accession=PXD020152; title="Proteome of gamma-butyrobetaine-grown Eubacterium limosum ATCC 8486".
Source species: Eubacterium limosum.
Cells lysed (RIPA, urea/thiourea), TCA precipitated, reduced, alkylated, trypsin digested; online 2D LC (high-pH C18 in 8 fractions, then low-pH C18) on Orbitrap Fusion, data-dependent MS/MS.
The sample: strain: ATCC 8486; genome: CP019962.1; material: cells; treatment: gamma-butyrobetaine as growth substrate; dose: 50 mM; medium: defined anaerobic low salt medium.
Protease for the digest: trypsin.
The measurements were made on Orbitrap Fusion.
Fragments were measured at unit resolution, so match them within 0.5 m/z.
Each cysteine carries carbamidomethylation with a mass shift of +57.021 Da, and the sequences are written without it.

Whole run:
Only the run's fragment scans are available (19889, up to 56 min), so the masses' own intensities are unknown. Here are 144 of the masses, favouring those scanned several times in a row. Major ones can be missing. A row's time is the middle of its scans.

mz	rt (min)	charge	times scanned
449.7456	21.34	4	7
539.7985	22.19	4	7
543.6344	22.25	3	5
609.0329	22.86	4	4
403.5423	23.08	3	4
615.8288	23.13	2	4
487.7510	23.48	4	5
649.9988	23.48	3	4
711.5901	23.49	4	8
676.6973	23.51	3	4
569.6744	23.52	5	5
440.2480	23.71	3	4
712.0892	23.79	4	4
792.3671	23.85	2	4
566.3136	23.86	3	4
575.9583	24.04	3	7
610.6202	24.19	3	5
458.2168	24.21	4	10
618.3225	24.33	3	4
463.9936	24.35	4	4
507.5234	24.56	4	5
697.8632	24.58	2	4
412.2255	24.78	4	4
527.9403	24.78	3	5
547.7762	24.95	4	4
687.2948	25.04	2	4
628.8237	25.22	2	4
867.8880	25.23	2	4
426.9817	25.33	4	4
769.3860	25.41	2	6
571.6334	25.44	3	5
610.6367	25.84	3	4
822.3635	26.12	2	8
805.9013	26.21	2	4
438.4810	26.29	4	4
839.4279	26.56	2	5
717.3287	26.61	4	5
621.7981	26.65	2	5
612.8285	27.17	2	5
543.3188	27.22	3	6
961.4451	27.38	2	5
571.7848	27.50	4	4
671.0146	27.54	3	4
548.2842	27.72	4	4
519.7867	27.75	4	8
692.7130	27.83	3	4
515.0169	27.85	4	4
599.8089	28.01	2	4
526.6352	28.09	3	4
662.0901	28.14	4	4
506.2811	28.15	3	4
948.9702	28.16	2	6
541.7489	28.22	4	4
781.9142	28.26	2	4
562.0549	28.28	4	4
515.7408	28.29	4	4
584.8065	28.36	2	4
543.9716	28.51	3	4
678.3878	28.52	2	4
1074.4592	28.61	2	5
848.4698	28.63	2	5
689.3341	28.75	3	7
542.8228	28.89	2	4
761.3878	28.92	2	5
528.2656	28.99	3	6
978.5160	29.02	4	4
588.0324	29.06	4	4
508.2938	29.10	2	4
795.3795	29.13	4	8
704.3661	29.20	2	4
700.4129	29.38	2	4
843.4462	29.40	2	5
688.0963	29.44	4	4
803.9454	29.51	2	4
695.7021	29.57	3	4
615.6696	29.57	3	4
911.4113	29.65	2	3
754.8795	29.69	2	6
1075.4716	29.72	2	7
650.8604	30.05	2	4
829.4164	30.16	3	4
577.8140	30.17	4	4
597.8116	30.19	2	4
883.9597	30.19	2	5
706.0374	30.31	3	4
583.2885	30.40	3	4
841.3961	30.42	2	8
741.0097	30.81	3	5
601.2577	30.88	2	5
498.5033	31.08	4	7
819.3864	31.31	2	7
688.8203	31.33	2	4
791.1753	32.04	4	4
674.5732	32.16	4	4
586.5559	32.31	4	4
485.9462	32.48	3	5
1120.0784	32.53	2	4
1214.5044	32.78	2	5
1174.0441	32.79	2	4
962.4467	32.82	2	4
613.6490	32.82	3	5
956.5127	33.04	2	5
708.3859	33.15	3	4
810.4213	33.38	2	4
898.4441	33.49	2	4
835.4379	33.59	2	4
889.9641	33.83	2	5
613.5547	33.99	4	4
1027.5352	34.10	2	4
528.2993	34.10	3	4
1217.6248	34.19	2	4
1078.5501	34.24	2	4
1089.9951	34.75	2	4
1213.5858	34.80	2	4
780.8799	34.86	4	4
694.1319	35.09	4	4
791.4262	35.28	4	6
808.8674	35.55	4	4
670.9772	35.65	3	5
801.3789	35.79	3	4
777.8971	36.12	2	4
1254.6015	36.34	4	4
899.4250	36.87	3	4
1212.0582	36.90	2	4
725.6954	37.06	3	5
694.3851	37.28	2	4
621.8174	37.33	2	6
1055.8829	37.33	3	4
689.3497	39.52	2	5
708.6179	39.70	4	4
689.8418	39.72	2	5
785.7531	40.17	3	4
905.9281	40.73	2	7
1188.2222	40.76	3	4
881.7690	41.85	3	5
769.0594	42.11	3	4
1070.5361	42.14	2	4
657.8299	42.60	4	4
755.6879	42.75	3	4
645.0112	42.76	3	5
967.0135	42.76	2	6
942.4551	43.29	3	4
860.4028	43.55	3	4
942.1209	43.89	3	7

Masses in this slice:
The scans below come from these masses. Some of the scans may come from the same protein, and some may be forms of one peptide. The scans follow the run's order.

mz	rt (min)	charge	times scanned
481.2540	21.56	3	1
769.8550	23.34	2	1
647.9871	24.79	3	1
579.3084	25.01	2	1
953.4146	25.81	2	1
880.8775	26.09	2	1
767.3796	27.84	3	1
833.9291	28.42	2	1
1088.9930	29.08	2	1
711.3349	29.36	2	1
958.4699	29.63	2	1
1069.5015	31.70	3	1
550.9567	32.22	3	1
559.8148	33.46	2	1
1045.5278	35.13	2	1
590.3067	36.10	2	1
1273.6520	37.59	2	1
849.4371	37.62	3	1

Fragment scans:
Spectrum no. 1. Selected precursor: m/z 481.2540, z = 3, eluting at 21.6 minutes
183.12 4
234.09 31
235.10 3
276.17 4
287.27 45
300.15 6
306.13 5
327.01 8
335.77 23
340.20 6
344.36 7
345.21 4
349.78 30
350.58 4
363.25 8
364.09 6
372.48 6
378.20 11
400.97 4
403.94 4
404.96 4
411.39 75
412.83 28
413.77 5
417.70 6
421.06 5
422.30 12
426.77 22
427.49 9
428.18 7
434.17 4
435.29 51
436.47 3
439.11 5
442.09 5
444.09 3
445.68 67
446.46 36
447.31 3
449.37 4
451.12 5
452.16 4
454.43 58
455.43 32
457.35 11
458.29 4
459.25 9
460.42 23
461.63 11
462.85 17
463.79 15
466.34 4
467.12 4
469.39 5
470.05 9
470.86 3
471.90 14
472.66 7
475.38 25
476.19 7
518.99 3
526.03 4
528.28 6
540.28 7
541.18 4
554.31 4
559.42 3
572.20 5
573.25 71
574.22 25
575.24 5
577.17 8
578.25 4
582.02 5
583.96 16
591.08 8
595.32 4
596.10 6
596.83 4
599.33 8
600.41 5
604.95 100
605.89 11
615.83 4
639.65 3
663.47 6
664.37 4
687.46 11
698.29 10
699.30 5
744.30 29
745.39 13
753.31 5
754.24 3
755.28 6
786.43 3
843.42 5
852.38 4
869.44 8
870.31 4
Ranking:
1. FKHDAVGNPIESK, probability 0.99
Source protein: Uncharacterized protein (B2M23_00660, A0AAC9QR19)
Annotated peaks: 604.95 -> b11^2 | 573.25 -> y5 | 435.29 -> b8^2 | 287.27 -> y5^2 | 234.09 -> y2 | 349.78 -> b6^2 | 744.30 -> y7 | 574.22 -> y5 iso1 | 583.96 -> y11^2 | 745.39 -> y7 iso1 | 422.30 -> y8^2 | 687.46 -> y6 | 378.20 -> b7^2 | 698.29 -> b6 | 459.25 -> y4-NH3 | 363.25 -> y3 | 599.33 -> b5 | 869.44 -> b8 | 755.28 -> b7 | 528.28 -> b4 | 843.42 -> y8 | 699.30 -> b6 iso1 | 870.31 -> b8 iso1 | 276.17 -> b2

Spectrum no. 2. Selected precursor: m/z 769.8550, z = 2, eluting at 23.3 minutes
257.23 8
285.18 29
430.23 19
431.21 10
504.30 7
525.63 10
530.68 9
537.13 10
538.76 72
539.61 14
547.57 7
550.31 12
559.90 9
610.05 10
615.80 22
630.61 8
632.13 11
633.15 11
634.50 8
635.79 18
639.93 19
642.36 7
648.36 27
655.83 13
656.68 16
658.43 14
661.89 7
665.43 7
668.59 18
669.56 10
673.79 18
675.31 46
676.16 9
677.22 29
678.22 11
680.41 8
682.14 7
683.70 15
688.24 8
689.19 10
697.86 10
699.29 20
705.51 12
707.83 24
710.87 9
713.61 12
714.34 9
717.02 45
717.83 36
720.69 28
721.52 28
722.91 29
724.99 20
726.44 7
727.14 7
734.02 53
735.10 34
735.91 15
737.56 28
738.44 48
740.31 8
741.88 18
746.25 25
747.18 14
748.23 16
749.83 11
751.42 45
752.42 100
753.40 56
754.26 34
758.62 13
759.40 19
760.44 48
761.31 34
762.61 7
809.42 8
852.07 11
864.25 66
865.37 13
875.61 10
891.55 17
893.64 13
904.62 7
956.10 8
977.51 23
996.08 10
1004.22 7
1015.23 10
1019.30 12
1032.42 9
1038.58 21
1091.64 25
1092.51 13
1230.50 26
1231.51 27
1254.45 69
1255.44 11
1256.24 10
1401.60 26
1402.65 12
Ranking:
1. HFYNLSESNNASR, probability 0.99
Source protein: Uncharacterized protein (B2M23_00660, A0AAC9QR19)
Annotated peaks: 1254.45 -> y11 | 864.25 -> y8 | 675.31 -> b5 | 285.18 -> b2 | 648.36 -> y6 | 1401.60 -> y12 | 1091.64 -> y10 | 977.51 -> y9 | 430.23 -> b3-H2O or y4-NH3 | 891.55 -> b7 | 865.37 -> y8 iso1 | 1402.65 -> y12 iso1 | 1255.44 -> y11 iso1 | 676.16 -> b5 iso1 | 257.23 -> a2

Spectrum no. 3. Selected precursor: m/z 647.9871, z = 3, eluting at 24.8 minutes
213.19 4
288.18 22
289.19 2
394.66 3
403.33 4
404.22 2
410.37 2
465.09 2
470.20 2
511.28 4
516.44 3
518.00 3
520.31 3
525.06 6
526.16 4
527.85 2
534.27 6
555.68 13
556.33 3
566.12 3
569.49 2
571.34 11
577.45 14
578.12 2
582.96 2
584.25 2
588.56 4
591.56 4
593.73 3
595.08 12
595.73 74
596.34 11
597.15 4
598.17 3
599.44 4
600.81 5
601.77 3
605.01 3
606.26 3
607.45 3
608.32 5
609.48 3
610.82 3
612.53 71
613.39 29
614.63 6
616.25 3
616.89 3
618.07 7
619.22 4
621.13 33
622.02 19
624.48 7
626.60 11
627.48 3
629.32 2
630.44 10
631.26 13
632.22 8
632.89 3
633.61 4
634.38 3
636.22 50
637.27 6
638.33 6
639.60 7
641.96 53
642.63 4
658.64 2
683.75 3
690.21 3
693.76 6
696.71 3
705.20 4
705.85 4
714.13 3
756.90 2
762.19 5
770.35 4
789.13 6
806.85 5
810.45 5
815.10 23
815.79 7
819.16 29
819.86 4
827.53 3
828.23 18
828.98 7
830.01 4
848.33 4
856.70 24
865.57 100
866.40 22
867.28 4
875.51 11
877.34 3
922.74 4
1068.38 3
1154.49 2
Ranking:
1. VLTNQGGHMESGTNIDIR, probability 0.99
Source protein: Uncharacterized protein (B2M23_00660, A0AAC9QR19)
Annotated peaks: 865.57 -> y16^2 | 641.96 -> prec-H2O^3 | 819.16 -> b16-H2O^2 | 856.70 -> y16-H2O^2 | 815.10 -> y15^2 | 288.18 -> y2 | 828.23 -> b16^2 | 577.45 -> y16^3 | 596.34 -> b6-NH3 | 875.51 -> y8 | 630.44 -> y5 | 403.33 -> y3 | 213.19 -> b2 | 597.15 -> b6-NH3 iso1 | 516.44 -> y4 | 556.33 -> b5 | 1154.49 -> b11

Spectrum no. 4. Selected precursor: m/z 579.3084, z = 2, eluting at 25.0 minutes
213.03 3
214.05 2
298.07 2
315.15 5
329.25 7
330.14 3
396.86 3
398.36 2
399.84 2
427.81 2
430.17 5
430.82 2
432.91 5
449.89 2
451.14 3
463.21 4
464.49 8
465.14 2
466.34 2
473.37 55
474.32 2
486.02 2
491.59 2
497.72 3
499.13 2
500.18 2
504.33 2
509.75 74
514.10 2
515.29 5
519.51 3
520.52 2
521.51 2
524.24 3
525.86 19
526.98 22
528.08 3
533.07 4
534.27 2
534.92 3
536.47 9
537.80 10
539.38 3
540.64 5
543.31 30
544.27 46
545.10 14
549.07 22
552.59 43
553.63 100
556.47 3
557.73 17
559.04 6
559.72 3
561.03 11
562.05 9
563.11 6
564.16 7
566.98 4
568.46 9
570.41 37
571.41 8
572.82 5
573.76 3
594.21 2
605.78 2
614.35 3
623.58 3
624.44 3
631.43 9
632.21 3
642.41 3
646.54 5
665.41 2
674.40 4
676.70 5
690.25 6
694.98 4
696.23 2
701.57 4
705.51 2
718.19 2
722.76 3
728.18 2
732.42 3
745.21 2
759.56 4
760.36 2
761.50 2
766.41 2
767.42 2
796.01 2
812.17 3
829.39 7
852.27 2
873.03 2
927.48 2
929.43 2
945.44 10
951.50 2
Ranking:
1. VIWQSNTPGR, probability 0.99
Source protein: Uncharacterized protein (B2M23_00660, A0AAC9QR19)
Annotated peaks: 473.37 -> y8^2 | 544.27 -> y5 | 570.41 -> prec-H2O^2 | 545.10 -> y5 iso1 | 945.44 -> y8 | 631.43 -> y6 | 329.25 -> y3 | 829.39 -> b7 | 430.17 -> y4 | 614.35 -> b5

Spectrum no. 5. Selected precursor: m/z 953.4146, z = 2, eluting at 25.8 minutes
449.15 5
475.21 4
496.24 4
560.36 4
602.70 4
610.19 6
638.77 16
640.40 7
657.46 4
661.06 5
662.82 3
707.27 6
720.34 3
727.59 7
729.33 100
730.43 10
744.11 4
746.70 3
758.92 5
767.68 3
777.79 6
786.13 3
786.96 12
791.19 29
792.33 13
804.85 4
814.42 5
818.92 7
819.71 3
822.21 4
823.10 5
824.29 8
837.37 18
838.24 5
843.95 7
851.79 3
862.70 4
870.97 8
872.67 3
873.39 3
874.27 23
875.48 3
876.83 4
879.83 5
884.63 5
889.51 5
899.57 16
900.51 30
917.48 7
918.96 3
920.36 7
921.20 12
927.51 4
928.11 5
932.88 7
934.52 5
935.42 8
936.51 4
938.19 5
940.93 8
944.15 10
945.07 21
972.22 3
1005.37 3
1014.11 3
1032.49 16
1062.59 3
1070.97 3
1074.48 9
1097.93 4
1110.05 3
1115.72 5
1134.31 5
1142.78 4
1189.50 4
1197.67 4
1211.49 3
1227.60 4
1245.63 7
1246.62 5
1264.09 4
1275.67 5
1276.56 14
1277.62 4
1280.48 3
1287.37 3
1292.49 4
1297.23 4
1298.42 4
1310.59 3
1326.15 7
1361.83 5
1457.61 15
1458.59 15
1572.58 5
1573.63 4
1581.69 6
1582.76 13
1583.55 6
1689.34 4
Ranking:
1. TMTDPN(+0.98)GNTVTYNYDAK, probability 0.65
2. TMTDPNGN(+0.98)TVTYNYDAK, probability 0.35
Same sequence; the site is what is uncertain.
Source protein: Uncharacterized protein (B2M23_00660, A0AAC9QR19)
Annotated peaks under the best match: 729.33 -> y13^2 | 874.27 -> y7 | 837.37 -> y15^2 | 1032.49 -> b10 | 1458.59 -> y13 iso1 | 1457.61 -> y13 | 786.96 -> y14^2 | 944.15 -> prec-H2O^2 | 1074.48 -> y9 | 1245.63 -> y11 | 610.19 -> y5 | 449.15 -> b4 | 1246.62 -> y11 iso1 | 1572.58 -> y14 | 814.42 -> b8-H2O | 1227.60 -> y11-H2O | 496.24 -> y4

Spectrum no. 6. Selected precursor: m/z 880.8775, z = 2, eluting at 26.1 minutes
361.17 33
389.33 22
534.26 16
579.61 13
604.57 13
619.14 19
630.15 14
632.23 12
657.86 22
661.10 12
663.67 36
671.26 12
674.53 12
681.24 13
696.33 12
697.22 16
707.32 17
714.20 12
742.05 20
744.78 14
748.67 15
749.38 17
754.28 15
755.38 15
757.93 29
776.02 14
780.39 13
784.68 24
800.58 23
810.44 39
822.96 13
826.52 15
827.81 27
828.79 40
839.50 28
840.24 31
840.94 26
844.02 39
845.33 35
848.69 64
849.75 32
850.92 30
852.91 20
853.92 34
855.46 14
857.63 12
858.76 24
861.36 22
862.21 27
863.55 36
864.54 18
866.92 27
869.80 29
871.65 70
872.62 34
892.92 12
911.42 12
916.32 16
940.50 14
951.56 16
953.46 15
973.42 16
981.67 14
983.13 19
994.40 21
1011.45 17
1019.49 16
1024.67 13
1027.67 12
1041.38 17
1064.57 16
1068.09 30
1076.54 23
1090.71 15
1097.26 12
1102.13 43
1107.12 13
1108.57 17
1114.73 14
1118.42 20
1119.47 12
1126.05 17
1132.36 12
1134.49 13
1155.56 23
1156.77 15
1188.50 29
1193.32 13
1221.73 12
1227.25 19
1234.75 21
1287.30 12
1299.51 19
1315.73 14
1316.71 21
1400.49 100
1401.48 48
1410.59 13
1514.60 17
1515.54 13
Ranking:
1. M(+15.99)VNPDGSAFEYANDSK, probability 0.99
Source protein: Uncharacterized protein (B2M23_00660, A0AAC9QR19)
Annotated peaks: 1400.49 -> y13 | 871.65 -> prec-H2O^2 | 1401.48 -> y13 iso1 | 361.17 -> b3 | 757.93 -> y14^2 | 1188.50 -> y11 | 1514.60 -> y14 | 1064.57 -> b10 | 697.22 -> y6 | 973.42 -> y8 | 534.26 -> y5 | 826.52 -> y7 | 630.15 -> b6 | 1515.54 -> y14 iso1

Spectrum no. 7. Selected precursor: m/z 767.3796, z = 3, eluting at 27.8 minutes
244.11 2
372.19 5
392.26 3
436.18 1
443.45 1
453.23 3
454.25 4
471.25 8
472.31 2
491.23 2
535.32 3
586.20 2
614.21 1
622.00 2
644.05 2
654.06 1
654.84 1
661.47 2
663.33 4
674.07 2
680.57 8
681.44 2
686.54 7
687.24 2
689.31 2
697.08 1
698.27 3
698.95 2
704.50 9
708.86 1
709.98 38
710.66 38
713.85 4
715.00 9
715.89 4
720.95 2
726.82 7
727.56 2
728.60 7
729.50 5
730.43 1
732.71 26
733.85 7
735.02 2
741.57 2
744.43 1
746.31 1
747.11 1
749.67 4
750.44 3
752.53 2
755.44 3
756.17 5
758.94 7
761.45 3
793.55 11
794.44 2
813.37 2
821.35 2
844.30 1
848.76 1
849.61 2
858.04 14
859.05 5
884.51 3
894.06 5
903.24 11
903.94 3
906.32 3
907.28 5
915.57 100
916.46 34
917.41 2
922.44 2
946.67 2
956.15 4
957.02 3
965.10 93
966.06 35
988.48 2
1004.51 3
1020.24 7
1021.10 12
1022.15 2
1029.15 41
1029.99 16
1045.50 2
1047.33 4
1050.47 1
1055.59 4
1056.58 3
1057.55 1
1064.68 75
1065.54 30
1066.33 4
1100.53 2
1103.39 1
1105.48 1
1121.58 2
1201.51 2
Ranking:
1. TAAQVDEEMQQNAATHTLTLK, probability 0.99
Source protein: Peptidoglycan binding domain-containing protein (PTZ04_13995, A0ABT5UU49)
Annotated peaks: 915.57 -> y16^2 | 965.10 -> y17^2 | 1064.68 -> y19^2 | 1029.15 -> y18^2 | 709.98 -> y19^3 | 858.04 -> y15^2 | 1021.10 -> b19^2 | 793.55 -> y14^2 | 704.50 -> y19-NH3^3 or y19-H2O^3 | 680.57 -> y18-H2O^3 | 471.25 -> b5 | 372.19 -> b4 | 663.33 -> y12^2 | 454.25 -> b5-NH3 | 453.23 -> b5-H2O | 535.32 -> y10^2 | 698.27 -> b7-NH3 | 884.51 -> y8 | 244.11 -> b3 | 472.31 -> b5 iso1 | 586.20 -> b6

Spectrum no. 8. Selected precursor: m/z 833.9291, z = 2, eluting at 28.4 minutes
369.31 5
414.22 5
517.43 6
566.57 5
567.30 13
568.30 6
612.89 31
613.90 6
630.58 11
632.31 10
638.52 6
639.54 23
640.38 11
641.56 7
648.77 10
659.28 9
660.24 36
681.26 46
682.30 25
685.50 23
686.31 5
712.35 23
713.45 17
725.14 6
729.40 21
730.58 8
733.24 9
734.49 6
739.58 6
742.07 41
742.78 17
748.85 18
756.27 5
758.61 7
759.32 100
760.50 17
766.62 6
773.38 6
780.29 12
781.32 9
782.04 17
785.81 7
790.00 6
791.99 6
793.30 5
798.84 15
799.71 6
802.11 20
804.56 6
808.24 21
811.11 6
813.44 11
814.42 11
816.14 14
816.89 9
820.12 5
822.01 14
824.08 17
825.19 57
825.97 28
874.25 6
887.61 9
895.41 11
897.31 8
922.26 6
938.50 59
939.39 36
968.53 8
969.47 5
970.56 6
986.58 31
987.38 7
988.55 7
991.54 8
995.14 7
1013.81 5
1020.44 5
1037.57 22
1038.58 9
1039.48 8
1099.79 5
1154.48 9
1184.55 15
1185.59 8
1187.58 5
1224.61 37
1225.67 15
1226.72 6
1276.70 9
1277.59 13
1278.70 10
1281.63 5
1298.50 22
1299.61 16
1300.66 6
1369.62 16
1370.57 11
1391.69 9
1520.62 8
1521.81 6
Ranking:
1. ALIANM(+15.99)VTGVNSGFEK, probability 0.99
Source protein: Large ribosomal subunit protein uL6 (rplF, A0AAC9QT28)
Annotated peaks: 938.50 -> y9 | 825.19 -> prec-H2O^2 | 681.26 -> y6 | 742.07 -> y14^2 | 939.39 -> y9 iso1 | 986.58 -> b10 | 682.30 -> y6 iso1 | 712.35 -> b7-NH3 | 685.50 -> y13^2 | 1037.57 -> y10 | 1298.50 -> y12 | 729.40 -> b7 | 1369.62 -> y13 | 1299.61 -> y12 iso1 | 1184.55 -> y11 | 567.30 -> y5 | 780.29 -> y7 | 1370.57 -> y13 iso1 | 813.44 -> b8-NH3 | 1391.69 -> b14 | 1038.58 -> y10 iso1 | 887.61 -> b9 | 1185.59 -> y11 iso1 | 730.58 -> b7 iso1 | 968.53 -> b10-H2O | 1520.62 -> b15 | 1521.81 -> b15 iso1 | 568.30 -> y5 iso1 | 1020.44 -> y10-NH3 | 1281.63 -> y12-NH3 | 1187.58 -> b12 | 369.31 -> b4

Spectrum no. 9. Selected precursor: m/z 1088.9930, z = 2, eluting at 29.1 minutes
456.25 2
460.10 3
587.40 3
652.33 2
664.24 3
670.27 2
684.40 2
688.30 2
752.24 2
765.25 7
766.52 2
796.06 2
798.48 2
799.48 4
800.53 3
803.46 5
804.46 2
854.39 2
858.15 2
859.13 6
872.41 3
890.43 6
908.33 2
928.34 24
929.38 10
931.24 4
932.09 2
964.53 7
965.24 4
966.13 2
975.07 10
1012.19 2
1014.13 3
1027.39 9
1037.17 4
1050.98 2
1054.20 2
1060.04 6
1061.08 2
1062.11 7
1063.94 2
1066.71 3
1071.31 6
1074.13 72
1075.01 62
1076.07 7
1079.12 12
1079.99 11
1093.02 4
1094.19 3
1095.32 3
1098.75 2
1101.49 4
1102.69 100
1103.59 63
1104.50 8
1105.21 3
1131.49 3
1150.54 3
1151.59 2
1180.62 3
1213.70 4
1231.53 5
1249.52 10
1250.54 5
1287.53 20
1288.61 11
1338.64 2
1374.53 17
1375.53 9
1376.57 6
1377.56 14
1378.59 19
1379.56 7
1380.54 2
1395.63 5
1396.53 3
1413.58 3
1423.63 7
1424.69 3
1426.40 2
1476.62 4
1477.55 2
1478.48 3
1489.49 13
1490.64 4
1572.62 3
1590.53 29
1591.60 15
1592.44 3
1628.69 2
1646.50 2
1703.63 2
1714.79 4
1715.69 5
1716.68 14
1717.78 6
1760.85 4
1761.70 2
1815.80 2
Ranking:
1. IDSTGITDSPYVYTDEDGTK, probability 0.99
Source protein: Uncharacterized protein (B2M23_00660, A0AAC9QR19)
Annotated peaks: 1590.53 -> y14 | 928.34 -> y8 | 1287.53 -> y11 | 1374.53 -> y12 | 1591.60 -> y14 iso1 | 1489.49 -> y13 | 1288.61 -> y11 iso1 | 1249.52 -> b12 | 929.38 -> y8 iso1 | 975.07 -> y18^2 | 1027.39 -> y9 | 1375.53 -> y12 iso1 | 765.25 -> y7 | 890.43 -> b9 | 1250.54 -> b12 iso1 | 803.46 -> b8 | 1231.53 -> b12-H2O | 1490.64 -> y13 iso1 | 1760.85 -> y16 | 1572.62 -> y14-H2O | 1150.54 -> b11 | 872.41 -> b9-H2O | 664.24 -> y6 | 1703.63 -> y15 | 1151.59 -> b11 iso1 | 804.46 -> b8 iso1 | 1628.69 -> b15 | 670.27 -> b7-H2O | 1761.70 -> y16 iso1 | 688.30 -> b7

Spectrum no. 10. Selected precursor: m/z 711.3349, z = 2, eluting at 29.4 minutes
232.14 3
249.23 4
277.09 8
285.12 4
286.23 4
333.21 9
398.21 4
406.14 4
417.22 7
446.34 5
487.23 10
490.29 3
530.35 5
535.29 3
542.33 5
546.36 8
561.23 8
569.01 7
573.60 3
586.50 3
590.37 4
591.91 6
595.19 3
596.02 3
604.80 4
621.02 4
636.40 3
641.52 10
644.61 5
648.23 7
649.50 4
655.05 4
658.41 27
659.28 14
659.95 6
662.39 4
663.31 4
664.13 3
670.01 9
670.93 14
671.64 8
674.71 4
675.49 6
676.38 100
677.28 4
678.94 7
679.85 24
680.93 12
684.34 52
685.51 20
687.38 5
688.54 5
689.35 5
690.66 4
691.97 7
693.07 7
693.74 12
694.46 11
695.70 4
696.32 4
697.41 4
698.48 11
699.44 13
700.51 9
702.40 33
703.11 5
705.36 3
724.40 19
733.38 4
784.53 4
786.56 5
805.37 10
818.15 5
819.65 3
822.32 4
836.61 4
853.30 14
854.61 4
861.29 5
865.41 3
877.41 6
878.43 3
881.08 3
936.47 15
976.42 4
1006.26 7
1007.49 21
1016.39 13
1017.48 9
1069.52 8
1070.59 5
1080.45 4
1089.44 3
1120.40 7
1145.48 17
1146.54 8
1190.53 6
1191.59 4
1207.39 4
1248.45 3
Ranking:
1. LYEYEYDITGR, probability 0.99
Source protein: Uncharacterized protein (B2M23_00660, A0AAC9QR19)
Annotated peaks: 702.40 -> prec-H2O^2 | 724.40 -> y6 | 1145.48 -> y9 | 853.30 -> y7 | 1016.39 -> y8 | 698.48 -> b5 | 1017.48 -> y8 iso1 | 333.21 -> y3 | 1146.54 -> y9 iso1 | 277.09 -> b2 | 561.23 -> y5 | 1190.53 -> b9 | 446.34 -> y4 | 861.29 -> b6 | 249.23 -> a2 | 406.14 -> b3 | 976.42 -> b7 | 1191.59 -> b9 iso1 | 1089.44 -> b8 | 232.14 -> y2

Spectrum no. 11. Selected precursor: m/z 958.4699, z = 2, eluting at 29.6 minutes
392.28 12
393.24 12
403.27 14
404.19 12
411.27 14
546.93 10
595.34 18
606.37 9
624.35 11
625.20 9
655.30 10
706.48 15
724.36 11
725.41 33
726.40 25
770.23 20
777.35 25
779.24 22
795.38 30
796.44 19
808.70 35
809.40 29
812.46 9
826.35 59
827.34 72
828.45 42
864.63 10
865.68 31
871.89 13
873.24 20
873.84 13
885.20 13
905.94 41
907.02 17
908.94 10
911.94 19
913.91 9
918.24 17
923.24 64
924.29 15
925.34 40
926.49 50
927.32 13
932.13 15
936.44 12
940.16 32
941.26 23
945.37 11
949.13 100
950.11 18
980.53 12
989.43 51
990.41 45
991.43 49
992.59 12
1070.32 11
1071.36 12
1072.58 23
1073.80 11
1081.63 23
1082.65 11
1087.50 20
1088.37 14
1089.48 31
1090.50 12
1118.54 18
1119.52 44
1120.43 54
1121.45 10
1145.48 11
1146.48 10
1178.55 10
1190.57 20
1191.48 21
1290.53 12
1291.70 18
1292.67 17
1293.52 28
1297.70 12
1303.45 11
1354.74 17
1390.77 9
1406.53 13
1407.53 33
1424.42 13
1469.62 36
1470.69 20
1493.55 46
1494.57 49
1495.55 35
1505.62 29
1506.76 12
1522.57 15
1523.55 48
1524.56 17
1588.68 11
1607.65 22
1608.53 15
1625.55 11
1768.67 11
Ranking:
1. VAEFN(+0.98)GSETGQSIAITYK, probability 0.98
Source protein: Uncharacterized protein (B2M23_00660, A0AAC9QR19)
Annotated peaks: 949.13 -> prec-H2O^2 | 923.24 -> y8 | 1469.62 -> y14 | 808.70 -> y15^2 | 795.38 -> y7 | 1505.62 -> b15 | 777.35 -> y7-H2O | 1081.63 -> y10 | 1191.48 -> b12-NH3 | 1470.69 -> y14 iso1 | 1190.57 -> b12-H2O | 796.44 -> y7 iso1 | 595.34 -> y5 | 1354.74 -> y13 | 918.24 -> b9-H2O | 924.29 -> y8 iso1 | 706.48 -> b7 | 411.27 -> y3 | 980.53 -> y9 | 393.24 -> y3-H2O | 1506.76 -> b15 iso1 | 1297.70 -> y12 | 936.44 -> b9 | 1082.65 -> y10 iso1 | 1303.45 -> b13-H2O | 1588.68 -> b16-H2O | 908.94 -> y17^2

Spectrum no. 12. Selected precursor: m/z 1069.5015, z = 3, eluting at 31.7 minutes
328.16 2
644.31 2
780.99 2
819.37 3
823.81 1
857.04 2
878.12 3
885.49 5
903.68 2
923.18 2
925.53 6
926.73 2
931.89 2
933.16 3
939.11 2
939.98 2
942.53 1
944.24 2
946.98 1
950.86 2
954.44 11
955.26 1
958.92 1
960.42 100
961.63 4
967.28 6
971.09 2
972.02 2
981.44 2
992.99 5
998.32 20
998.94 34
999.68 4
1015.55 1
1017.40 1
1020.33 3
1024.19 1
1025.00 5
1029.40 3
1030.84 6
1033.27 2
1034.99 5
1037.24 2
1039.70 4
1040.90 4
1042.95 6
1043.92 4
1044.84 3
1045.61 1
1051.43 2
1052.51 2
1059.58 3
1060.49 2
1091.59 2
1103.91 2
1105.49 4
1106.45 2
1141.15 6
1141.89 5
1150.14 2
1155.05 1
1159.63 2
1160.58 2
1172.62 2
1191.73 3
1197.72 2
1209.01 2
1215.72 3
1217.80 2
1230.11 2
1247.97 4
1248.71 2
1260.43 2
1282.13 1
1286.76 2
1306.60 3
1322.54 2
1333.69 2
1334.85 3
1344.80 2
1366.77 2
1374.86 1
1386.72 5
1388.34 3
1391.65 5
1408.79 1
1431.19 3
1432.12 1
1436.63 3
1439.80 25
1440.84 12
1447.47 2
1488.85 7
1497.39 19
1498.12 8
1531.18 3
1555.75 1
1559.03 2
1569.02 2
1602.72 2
Ranking:
1. VIDPN(+0.98)GNTIAYNYGPNSAGNFLGNVHDGADK selected as M+1, probability 0.80
2. VIDPNGN(+0.98)TIAYNYGPNSAGNFLGNVHDGADK selected as M+1, probability 0.05
Source protein: Uncharacterized protein (B2M23_00660, A0AAC9QR19)
Annotated peaks under the best match: 960.42 -> b19^2 or y28^3 | 998.94 -> y29^3 | 1439.80 -> y28^2 | 1497.39 -> y29^2 | 954.44 -> y28-H2O^3 or y28-NH3^3 | 925.53 -> b9 | 1141.15 -> y22^2 | 885.49 -> y18^2 | 1105.49 -> y21^2 | 1436.63 -> b13 | 1333.69 -> y26^2 | 931.89 -> b18^2

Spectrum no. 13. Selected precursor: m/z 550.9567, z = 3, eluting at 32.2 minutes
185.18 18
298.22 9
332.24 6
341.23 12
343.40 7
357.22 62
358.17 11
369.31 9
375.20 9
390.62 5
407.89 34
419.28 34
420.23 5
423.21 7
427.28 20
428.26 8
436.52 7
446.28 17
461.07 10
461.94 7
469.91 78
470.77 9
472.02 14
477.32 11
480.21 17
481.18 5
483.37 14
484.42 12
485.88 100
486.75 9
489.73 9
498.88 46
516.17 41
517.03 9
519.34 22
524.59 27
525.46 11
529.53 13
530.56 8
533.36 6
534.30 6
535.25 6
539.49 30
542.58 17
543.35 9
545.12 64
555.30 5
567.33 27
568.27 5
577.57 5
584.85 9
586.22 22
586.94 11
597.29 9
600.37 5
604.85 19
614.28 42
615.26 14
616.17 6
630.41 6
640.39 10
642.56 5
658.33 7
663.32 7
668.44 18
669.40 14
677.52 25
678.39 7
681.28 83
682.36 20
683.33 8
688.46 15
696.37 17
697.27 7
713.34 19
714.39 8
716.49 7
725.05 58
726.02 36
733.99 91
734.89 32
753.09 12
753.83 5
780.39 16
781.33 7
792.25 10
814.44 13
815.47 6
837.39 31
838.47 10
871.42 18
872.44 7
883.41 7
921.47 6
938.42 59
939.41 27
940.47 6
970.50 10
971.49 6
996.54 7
Compared with scan 8, this peptide measures about 16.00 Da lighter. Recurring here: scan 8's b4, y5, y6, y7 and y9. Shifted by that mass, divided by the ion's charge: scan 8's b7 to 713.34, b9 to 871.42, b10 to 970.50, y13^2 to 677.52, y14^2 to 733.99.
Ranking:
1. ALIANMVTGVNSGFEK, probability 0.99
Source protein: Large ribosomal subunit protein uL6 (rplF, A0AAC9QT28)
Annotated peaks: 485.88 -> b10^2 | 733.99 -> y14^2 | 681.28 -> y6 | 469.91 -> y9^2 | 545.12 -> prec-H2O^3 | 938.42 -> y9 | 614.28 -> b6 | 407.89 -> b8^2 | 419.28 -> y8^2 | 837.39 -> y8 | 567.33 -> y5 | 939.41 -> y9 iso1 | 677.52 -> y13^2 | 586.22 -> b12^2 or a6 | 519.34 -> y10^2 | 427.28 -> b9-H2O^2 | 682.36 -> y6 iso1 | 713.34 -> b7 | 871.42 -> b9 | 185.18 -> b2 | 696.37 -> b7-NH3 | 480.21 -> y4 | 780.39 -> y7 | 688.46 -> b14^2 | 483.37 -> b5 | 615.26 -> b6 iso1 | 814.44 -> b8 | 753.09 -> b15^2 | 341.23 -> a4 or y6^2 | 838.47 -> y8 iso1 | 970.50 -> b10 | 298.22 -> b3 | 369.31 -> b4 | 584.85 -> y11^2 | 597.29 -> b6-NH3 | 714.39 -> b7 iso1 | 872.44 -> b9 iso1 | 423.21 -> y3 | 697.27 -> b7-NH3 iso1 | 663.32 -> y6-H2O | 815.47 -> b8 iso1 | 971.49 -> b10 iso1 | 390.62 -> y7^2 | 568.27 -> y5 iso1 | 481.18 -> y4 iso1

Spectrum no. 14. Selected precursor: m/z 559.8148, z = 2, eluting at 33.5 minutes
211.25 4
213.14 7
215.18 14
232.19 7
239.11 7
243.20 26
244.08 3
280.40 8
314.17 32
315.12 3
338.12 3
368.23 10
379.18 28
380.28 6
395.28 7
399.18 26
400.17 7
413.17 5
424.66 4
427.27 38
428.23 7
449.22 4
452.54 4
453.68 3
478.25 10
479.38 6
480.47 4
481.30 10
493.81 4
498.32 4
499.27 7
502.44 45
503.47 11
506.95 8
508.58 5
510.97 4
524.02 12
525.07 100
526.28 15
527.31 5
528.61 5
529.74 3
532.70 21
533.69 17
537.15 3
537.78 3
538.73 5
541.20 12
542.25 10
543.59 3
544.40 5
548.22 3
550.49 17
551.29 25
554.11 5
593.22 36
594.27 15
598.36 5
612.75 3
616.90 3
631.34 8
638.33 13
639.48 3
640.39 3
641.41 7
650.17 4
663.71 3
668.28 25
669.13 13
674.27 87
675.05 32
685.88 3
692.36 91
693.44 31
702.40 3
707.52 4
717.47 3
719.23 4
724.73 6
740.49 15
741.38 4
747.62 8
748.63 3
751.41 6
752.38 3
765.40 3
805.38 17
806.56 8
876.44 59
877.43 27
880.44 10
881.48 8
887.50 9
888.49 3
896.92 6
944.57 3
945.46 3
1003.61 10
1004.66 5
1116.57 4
Ranking:
1. LEAIVDVFGR, probability 0.99
Source protein: Uncharacterized protein (B2M23_00660, A0AAC9QR19)
Annotated peaks: 692.36 -> y6 | 876.44 -> y8 | 427.27 -> b4 | 593.22 -> y5 | 314.17 -> b3 | 693.44 -> y6 iso1 | 379.18 -> y3 | 877.43 -> y8 iso1 | 243.20 -> b2 | 399.18 -> a4 | 805.38 -> y7 | 740.49 -> b7 | 594.27 -> y5 iso1 | 215.18 -> a2 or y2-NH3 | 478.25 -> y4 | 887.50 -> b8 | 806.56 -> y7 iso1 | 428.23 -> b4 iso1 | 232.19 -> y2 | 641.41 -> b6 | 380.28 -> y3 iso1 | 741.38 -> b7 iso1 | 498.32 -> a5 | 944.57 -> b9 | 888.49 -> b8 iso1

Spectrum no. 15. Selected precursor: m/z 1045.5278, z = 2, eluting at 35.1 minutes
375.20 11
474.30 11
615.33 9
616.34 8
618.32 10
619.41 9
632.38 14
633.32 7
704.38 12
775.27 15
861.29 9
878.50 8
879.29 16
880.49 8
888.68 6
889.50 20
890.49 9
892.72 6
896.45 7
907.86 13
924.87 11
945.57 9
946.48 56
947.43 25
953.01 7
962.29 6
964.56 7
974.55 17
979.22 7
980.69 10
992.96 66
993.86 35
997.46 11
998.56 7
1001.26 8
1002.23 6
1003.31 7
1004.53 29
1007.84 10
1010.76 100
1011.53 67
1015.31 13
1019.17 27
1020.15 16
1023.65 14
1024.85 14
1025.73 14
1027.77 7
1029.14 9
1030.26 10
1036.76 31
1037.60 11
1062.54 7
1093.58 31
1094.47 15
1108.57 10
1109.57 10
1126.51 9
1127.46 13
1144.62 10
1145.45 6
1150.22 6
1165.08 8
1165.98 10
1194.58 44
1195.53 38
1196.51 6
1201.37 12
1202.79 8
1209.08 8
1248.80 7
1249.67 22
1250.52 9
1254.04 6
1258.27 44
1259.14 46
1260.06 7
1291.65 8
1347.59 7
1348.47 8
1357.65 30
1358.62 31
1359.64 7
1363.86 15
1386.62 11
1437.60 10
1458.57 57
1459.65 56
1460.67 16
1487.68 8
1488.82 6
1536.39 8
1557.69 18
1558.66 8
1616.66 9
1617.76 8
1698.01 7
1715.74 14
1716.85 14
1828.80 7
Ranking:
1. YLNAAVTYTFGNATEVLDK, probability 0.99
Source protein: Peptidoglycan binding domain-containing protein (PTZ04_13995, A0ABT5UU49)
Annotated peaks: 1458.57 -> y13 | 946.48 -> y9 | 1459.65 -> y13 iso1 | 1194.58 -> y11 | 1195.53 -> y11 iso1 | 1036.76 -> prec-H2O^2 | 1093.58 -> y10 | 1357.65 -> y12 | 947.43 -> y9 iso1 | 889.50 -> y8 | 1557.69 -> y14 | 775.27 -> y7 | 1094.47 -> y10 iso1 | 632.38 -> b6 | 1716.85 -> b16 iso1 | 1715.74 -> b16 | 1127.46 -> b10-NH3 | 704.38 -> y6 | 1386.62 -> b13 | 997.46 -> b9 | 375.20 -> y3 | 474.30 -> y4 | 1144.62 -> b10 | 890.49 -> y8 iso1 | 1616.66 -> b15 | 1126.51 -> b10-H2O | 615.33 -> b6-NH3 | 1617.76 -> b15 iso1 | 1558.66 -> y14 iso1 | 878.50 -> b8-H2O | 1487.68 -> b14 | 998.56 -> b9 iso1 | 896.45 -> b8 | 1828.80 -> b17 | 633.32 -> b6 iso1 | 1145.45 -> b10 iso1 | 1488.82 -> b14 iso1

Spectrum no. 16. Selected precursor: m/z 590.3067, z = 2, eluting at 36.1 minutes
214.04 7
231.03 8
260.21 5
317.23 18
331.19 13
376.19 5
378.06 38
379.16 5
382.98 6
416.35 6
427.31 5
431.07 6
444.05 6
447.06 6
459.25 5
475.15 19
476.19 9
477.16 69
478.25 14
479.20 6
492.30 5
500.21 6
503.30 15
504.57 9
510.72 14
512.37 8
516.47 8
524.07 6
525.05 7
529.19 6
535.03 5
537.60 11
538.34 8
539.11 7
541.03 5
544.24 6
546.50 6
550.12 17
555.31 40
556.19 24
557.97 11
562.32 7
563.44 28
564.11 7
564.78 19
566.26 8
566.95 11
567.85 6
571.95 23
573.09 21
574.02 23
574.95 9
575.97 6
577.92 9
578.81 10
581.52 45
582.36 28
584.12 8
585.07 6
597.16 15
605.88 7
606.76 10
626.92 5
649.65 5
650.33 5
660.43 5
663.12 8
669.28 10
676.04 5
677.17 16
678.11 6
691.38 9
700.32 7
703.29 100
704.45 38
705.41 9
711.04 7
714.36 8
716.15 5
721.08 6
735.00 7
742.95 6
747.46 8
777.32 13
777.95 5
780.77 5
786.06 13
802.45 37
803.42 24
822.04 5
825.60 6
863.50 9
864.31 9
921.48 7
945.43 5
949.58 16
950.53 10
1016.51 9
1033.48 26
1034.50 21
Ranking:
1. DDFVLSWGIK, probability 0.99
Source protein: Uncharacterized protein (B2M23_00660, A0AAC9QR19)
Annotated peaks: 703.29 -> y6 | 477.16 -> b4 | 581.52 -> prec-H2O^2 | 378.06 -> b3 | 704.45 -> y6 iso1 | 802.45 -> y7 | 1033.48 -> b9 | 803.42 -> y7 iso1 | 1034.50 -> b9 iso1 | 317.23 -> y3 | 949.58 -> y8 | 677.17 -> b6 | 503.30 -> y4 | 478.25 -> b4 iso1 | 950.53 -> y8 iso1 | 863.50 -> b7 | 231.03 -> b2 | 678.11 -> b6 iso1 | 260.21 -> y2 | 459.25 -> b4-H2O | 379.16 -> b3 iso1

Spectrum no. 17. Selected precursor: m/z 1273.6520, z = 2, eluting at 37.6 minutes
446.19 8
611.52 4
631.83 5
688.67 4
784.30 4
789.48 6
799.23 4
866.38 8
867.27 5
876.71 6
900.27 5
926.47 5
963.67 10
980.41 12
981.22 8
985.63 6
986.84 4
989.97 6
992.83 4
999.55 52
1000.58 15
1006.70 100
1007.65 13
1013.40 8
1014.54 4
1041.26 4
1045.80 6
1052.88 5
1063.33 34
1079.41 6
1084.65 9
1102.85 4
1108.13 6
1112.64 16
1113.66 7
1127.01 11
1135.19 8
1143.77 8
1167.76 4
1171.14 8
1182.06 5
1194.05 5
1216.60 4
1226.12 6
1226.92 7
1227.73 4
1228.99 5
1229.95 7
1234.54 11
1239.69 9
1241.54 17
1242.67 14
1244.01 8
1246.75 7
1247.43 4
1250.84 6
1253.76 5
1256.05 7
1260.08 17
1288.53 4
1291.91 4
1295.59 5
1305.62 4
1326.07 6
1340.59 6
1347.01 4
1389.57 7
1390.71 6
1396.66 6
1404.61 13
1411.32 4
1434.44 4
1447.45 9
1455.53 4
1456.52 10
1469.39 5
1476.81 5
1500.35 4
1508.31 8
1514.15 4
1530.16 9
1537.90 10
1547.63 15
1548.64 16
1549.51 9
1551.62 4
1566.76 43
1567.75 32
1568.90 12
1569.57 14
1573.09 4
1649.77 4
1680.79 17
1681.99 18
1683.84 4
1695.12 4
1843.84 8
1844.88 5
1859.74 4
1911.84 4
Ranking:
1. EYEIPAYNPEVEIPITGEILEK, probability 0.99
Source protein: Uncharacterized protein (B2M23_00660, A0AAC9QR19)
Annotated peaks: 1006.70 -> y18^2 | 999.55 -> y9 | 1566.76 -> y14 | 1063.33 -> y19^2 | 1567.75 -> y14 iso1 | 1681.99 -> y15 iso1 | 1241.54 -> y11 | 1680.79 -> y15 | 1112.64 -> y10 | 1548.64 -> y14-H2O | 1547.63 -> b13 | 1000.58 -> y9 iso1 | 1242.67 -> y11 iso1 | 980.41 -> b8 | 1549.51 -> y14-H2O iso1 | 1843.84 -> y16 | 981.22 -> b8 iso1 | 866.38 -> b7 | 1113.66 -> y10 iso1 | 1340.59 -> y12 | 789.48 -> y7 | 1844.88 -> y16 iso1 | 867.27 -> b7 iso1 | 1434.44 -> b12 | 1288.53 -> b11-NH3 | 1305.62 -> b11

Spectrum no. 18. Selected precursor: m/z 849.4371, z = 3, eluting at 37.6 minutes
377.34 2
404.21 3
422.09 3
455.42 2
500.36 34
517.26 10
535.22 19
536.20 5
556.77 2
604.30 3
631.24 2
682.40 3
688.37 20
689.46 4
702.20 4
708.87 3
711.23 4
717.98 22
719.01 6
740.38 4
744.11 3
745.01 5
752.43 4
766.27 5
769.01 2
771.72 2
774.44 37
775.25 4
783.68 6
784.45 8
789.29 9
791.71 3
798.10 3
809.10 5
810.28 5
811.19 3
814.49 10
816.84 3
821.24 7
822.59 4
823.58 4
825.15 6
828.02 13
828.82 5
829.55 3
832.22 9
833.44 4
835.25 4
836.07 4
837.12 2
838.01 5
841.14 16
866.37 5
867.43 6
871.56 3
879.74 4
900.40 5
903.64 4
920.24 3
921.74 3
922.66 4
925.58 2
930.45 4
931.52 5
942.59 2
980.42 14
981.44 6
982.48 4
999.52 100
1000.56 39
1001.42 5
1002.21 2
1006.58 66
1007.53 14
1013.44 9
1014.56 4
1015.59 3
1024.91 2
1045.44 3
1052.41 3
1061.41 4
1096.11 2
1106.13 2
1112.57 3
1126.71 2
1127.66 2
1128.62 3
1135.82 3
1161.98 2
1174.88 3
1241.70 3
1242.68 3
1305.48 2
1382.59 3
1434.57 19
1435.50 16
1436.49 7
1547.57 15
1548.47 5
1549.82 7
Same neutral mass as scan 17, at another charge and at about the same time. Recurring here: that scan's b11, b12, b13, y7, y9, y10, y11 and y18^2.
Ranking:
1. EYEIPAYNPEVEIPITGEILEK, probability 0.99
Source protein: Uncharacterized protein (B2M23_00660, A0AAC9QR19)
Annotated peaks: 999.52 -> y9 | 1006.58 -> y18^2 | 1000.56 -> y9 iso1 | 774.44 -> b13^2 | 500.36 -> y9^2 | 717.98 -> b12^2 | 688.37 -> y6 | 1434.57 -> b12 | 535.22 -> b4 | 1435.50 -> b12 iso1 | 841.14 -> y15^2 | 1547.57 -> b13 | 980.42 -> b8 | 517.26 -> b4-H2O | 789.29 -> y7 | 832.22 -> y15-H2O^2 or y15-NH3^2 | 1548.47 -> b13 iso1 | 866.37 -> b7 | 536.20 -> b4 iso1 | 689.46 -> y6 iso1 | 422.09 -> b3 | 1241.70 -> y11 | 1112.57 -> y10 | 631.24 -> y5 | 1305.48 -> b11

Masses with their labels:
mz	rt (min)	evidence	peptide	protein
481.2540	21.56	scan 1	FKHDAVGNPIESK	Uncharacterized protein (A0AAC9QR19)
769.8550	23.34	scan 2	HFYNLSESNNASR	Uncharacterized protein (A0AAC9QR19)
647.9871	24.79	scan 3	VLTNQGGHMESGTNIDIR	Uncharacterized protein (A0AAC9QR19)
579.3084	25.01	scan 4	VIWQSNTPGR	Uncharacterized protein (A0AAC9QR19)
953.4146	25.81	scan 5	TMTDPN(+0.98)GNTVTYNYDAK (site uncertain)	Uncharacterized protein (A0AAC9QR19)
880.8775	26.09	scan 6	M(+15.99)VNPDGSAFEYANDSK	Uncharacterized protein (A0AAC9QR19)
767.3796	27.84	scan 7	TAAQVDEEMQQNAATHTLTLK	Peptidoglycan binding domain-containing protein (A0ABT5UU49)
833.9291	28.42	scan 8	ALIANM(+15.99)VTGVNSGFEK	rplF
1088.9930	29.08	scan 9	IDSTGITDSPYVYTDEDGTK	Uncharacterized protein (A0AAC9QR19)
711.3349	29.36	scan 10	LYEYEYDITGR	Uncharacterized protein (A0AAC9QR19)
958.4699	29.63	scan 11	VAEFN(+0.98)GSETGQSIAITYK	Uncharacterized protein (A0AAC9QR19)
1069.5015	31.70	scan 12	VIDPN(+0.98)GNTIAYNYGPNSAGNFLGNVHDGADK selected as M+1 (uncertain)	Uncharacterized protein (A0AAC9QR19)
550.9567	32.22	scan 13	ALIANMVTGVNSGFEK	rplF
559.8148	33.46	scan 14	LEAIVDVFGR	Uncharacterized protein (A0AAC9QR19)
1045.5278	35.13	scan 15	YLNAAVTYTFGNATEVLDK	Peptidoglycan binding domain-containing protein (A0ABT5UU49)
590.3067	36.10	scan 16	DDFVLSWGIK	Uncharacterized protein (A0AAC9QR19)
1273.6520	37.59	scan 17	EYEIPAYNPEVEIPITGEILEK	Uncharacterized protein (A0AAC9QR19)
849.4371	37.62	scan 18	EYEIPAYNPEVEIPITGEILEK	Uncharacterized protein (A0AAC9QR19)

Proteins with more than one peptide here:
- Scans 1, 2, 3, 4, 5, 6, 9, 10, 11, 12, 14, 16, 17 and 18: 13 peptides of Uncharacterized protein (B2M23_00660, A0AAC9QR19). These scans cover residues 26-47, 124-133, 561-573, 586-605, 653-683, 696-705, 764-781, 1226-1241, 1257-1269, 1392-1409, 1597-1613, 1726-1735 and 1759-1769 of its 2366 residues.
- Scans 7 and 15: 2 peptides of Peptidoglycan binding domain-containing protein (PTZ04_13995, A0ABT5UU49). These scans cover residues 143-163 and 313-331 of its 551 residues.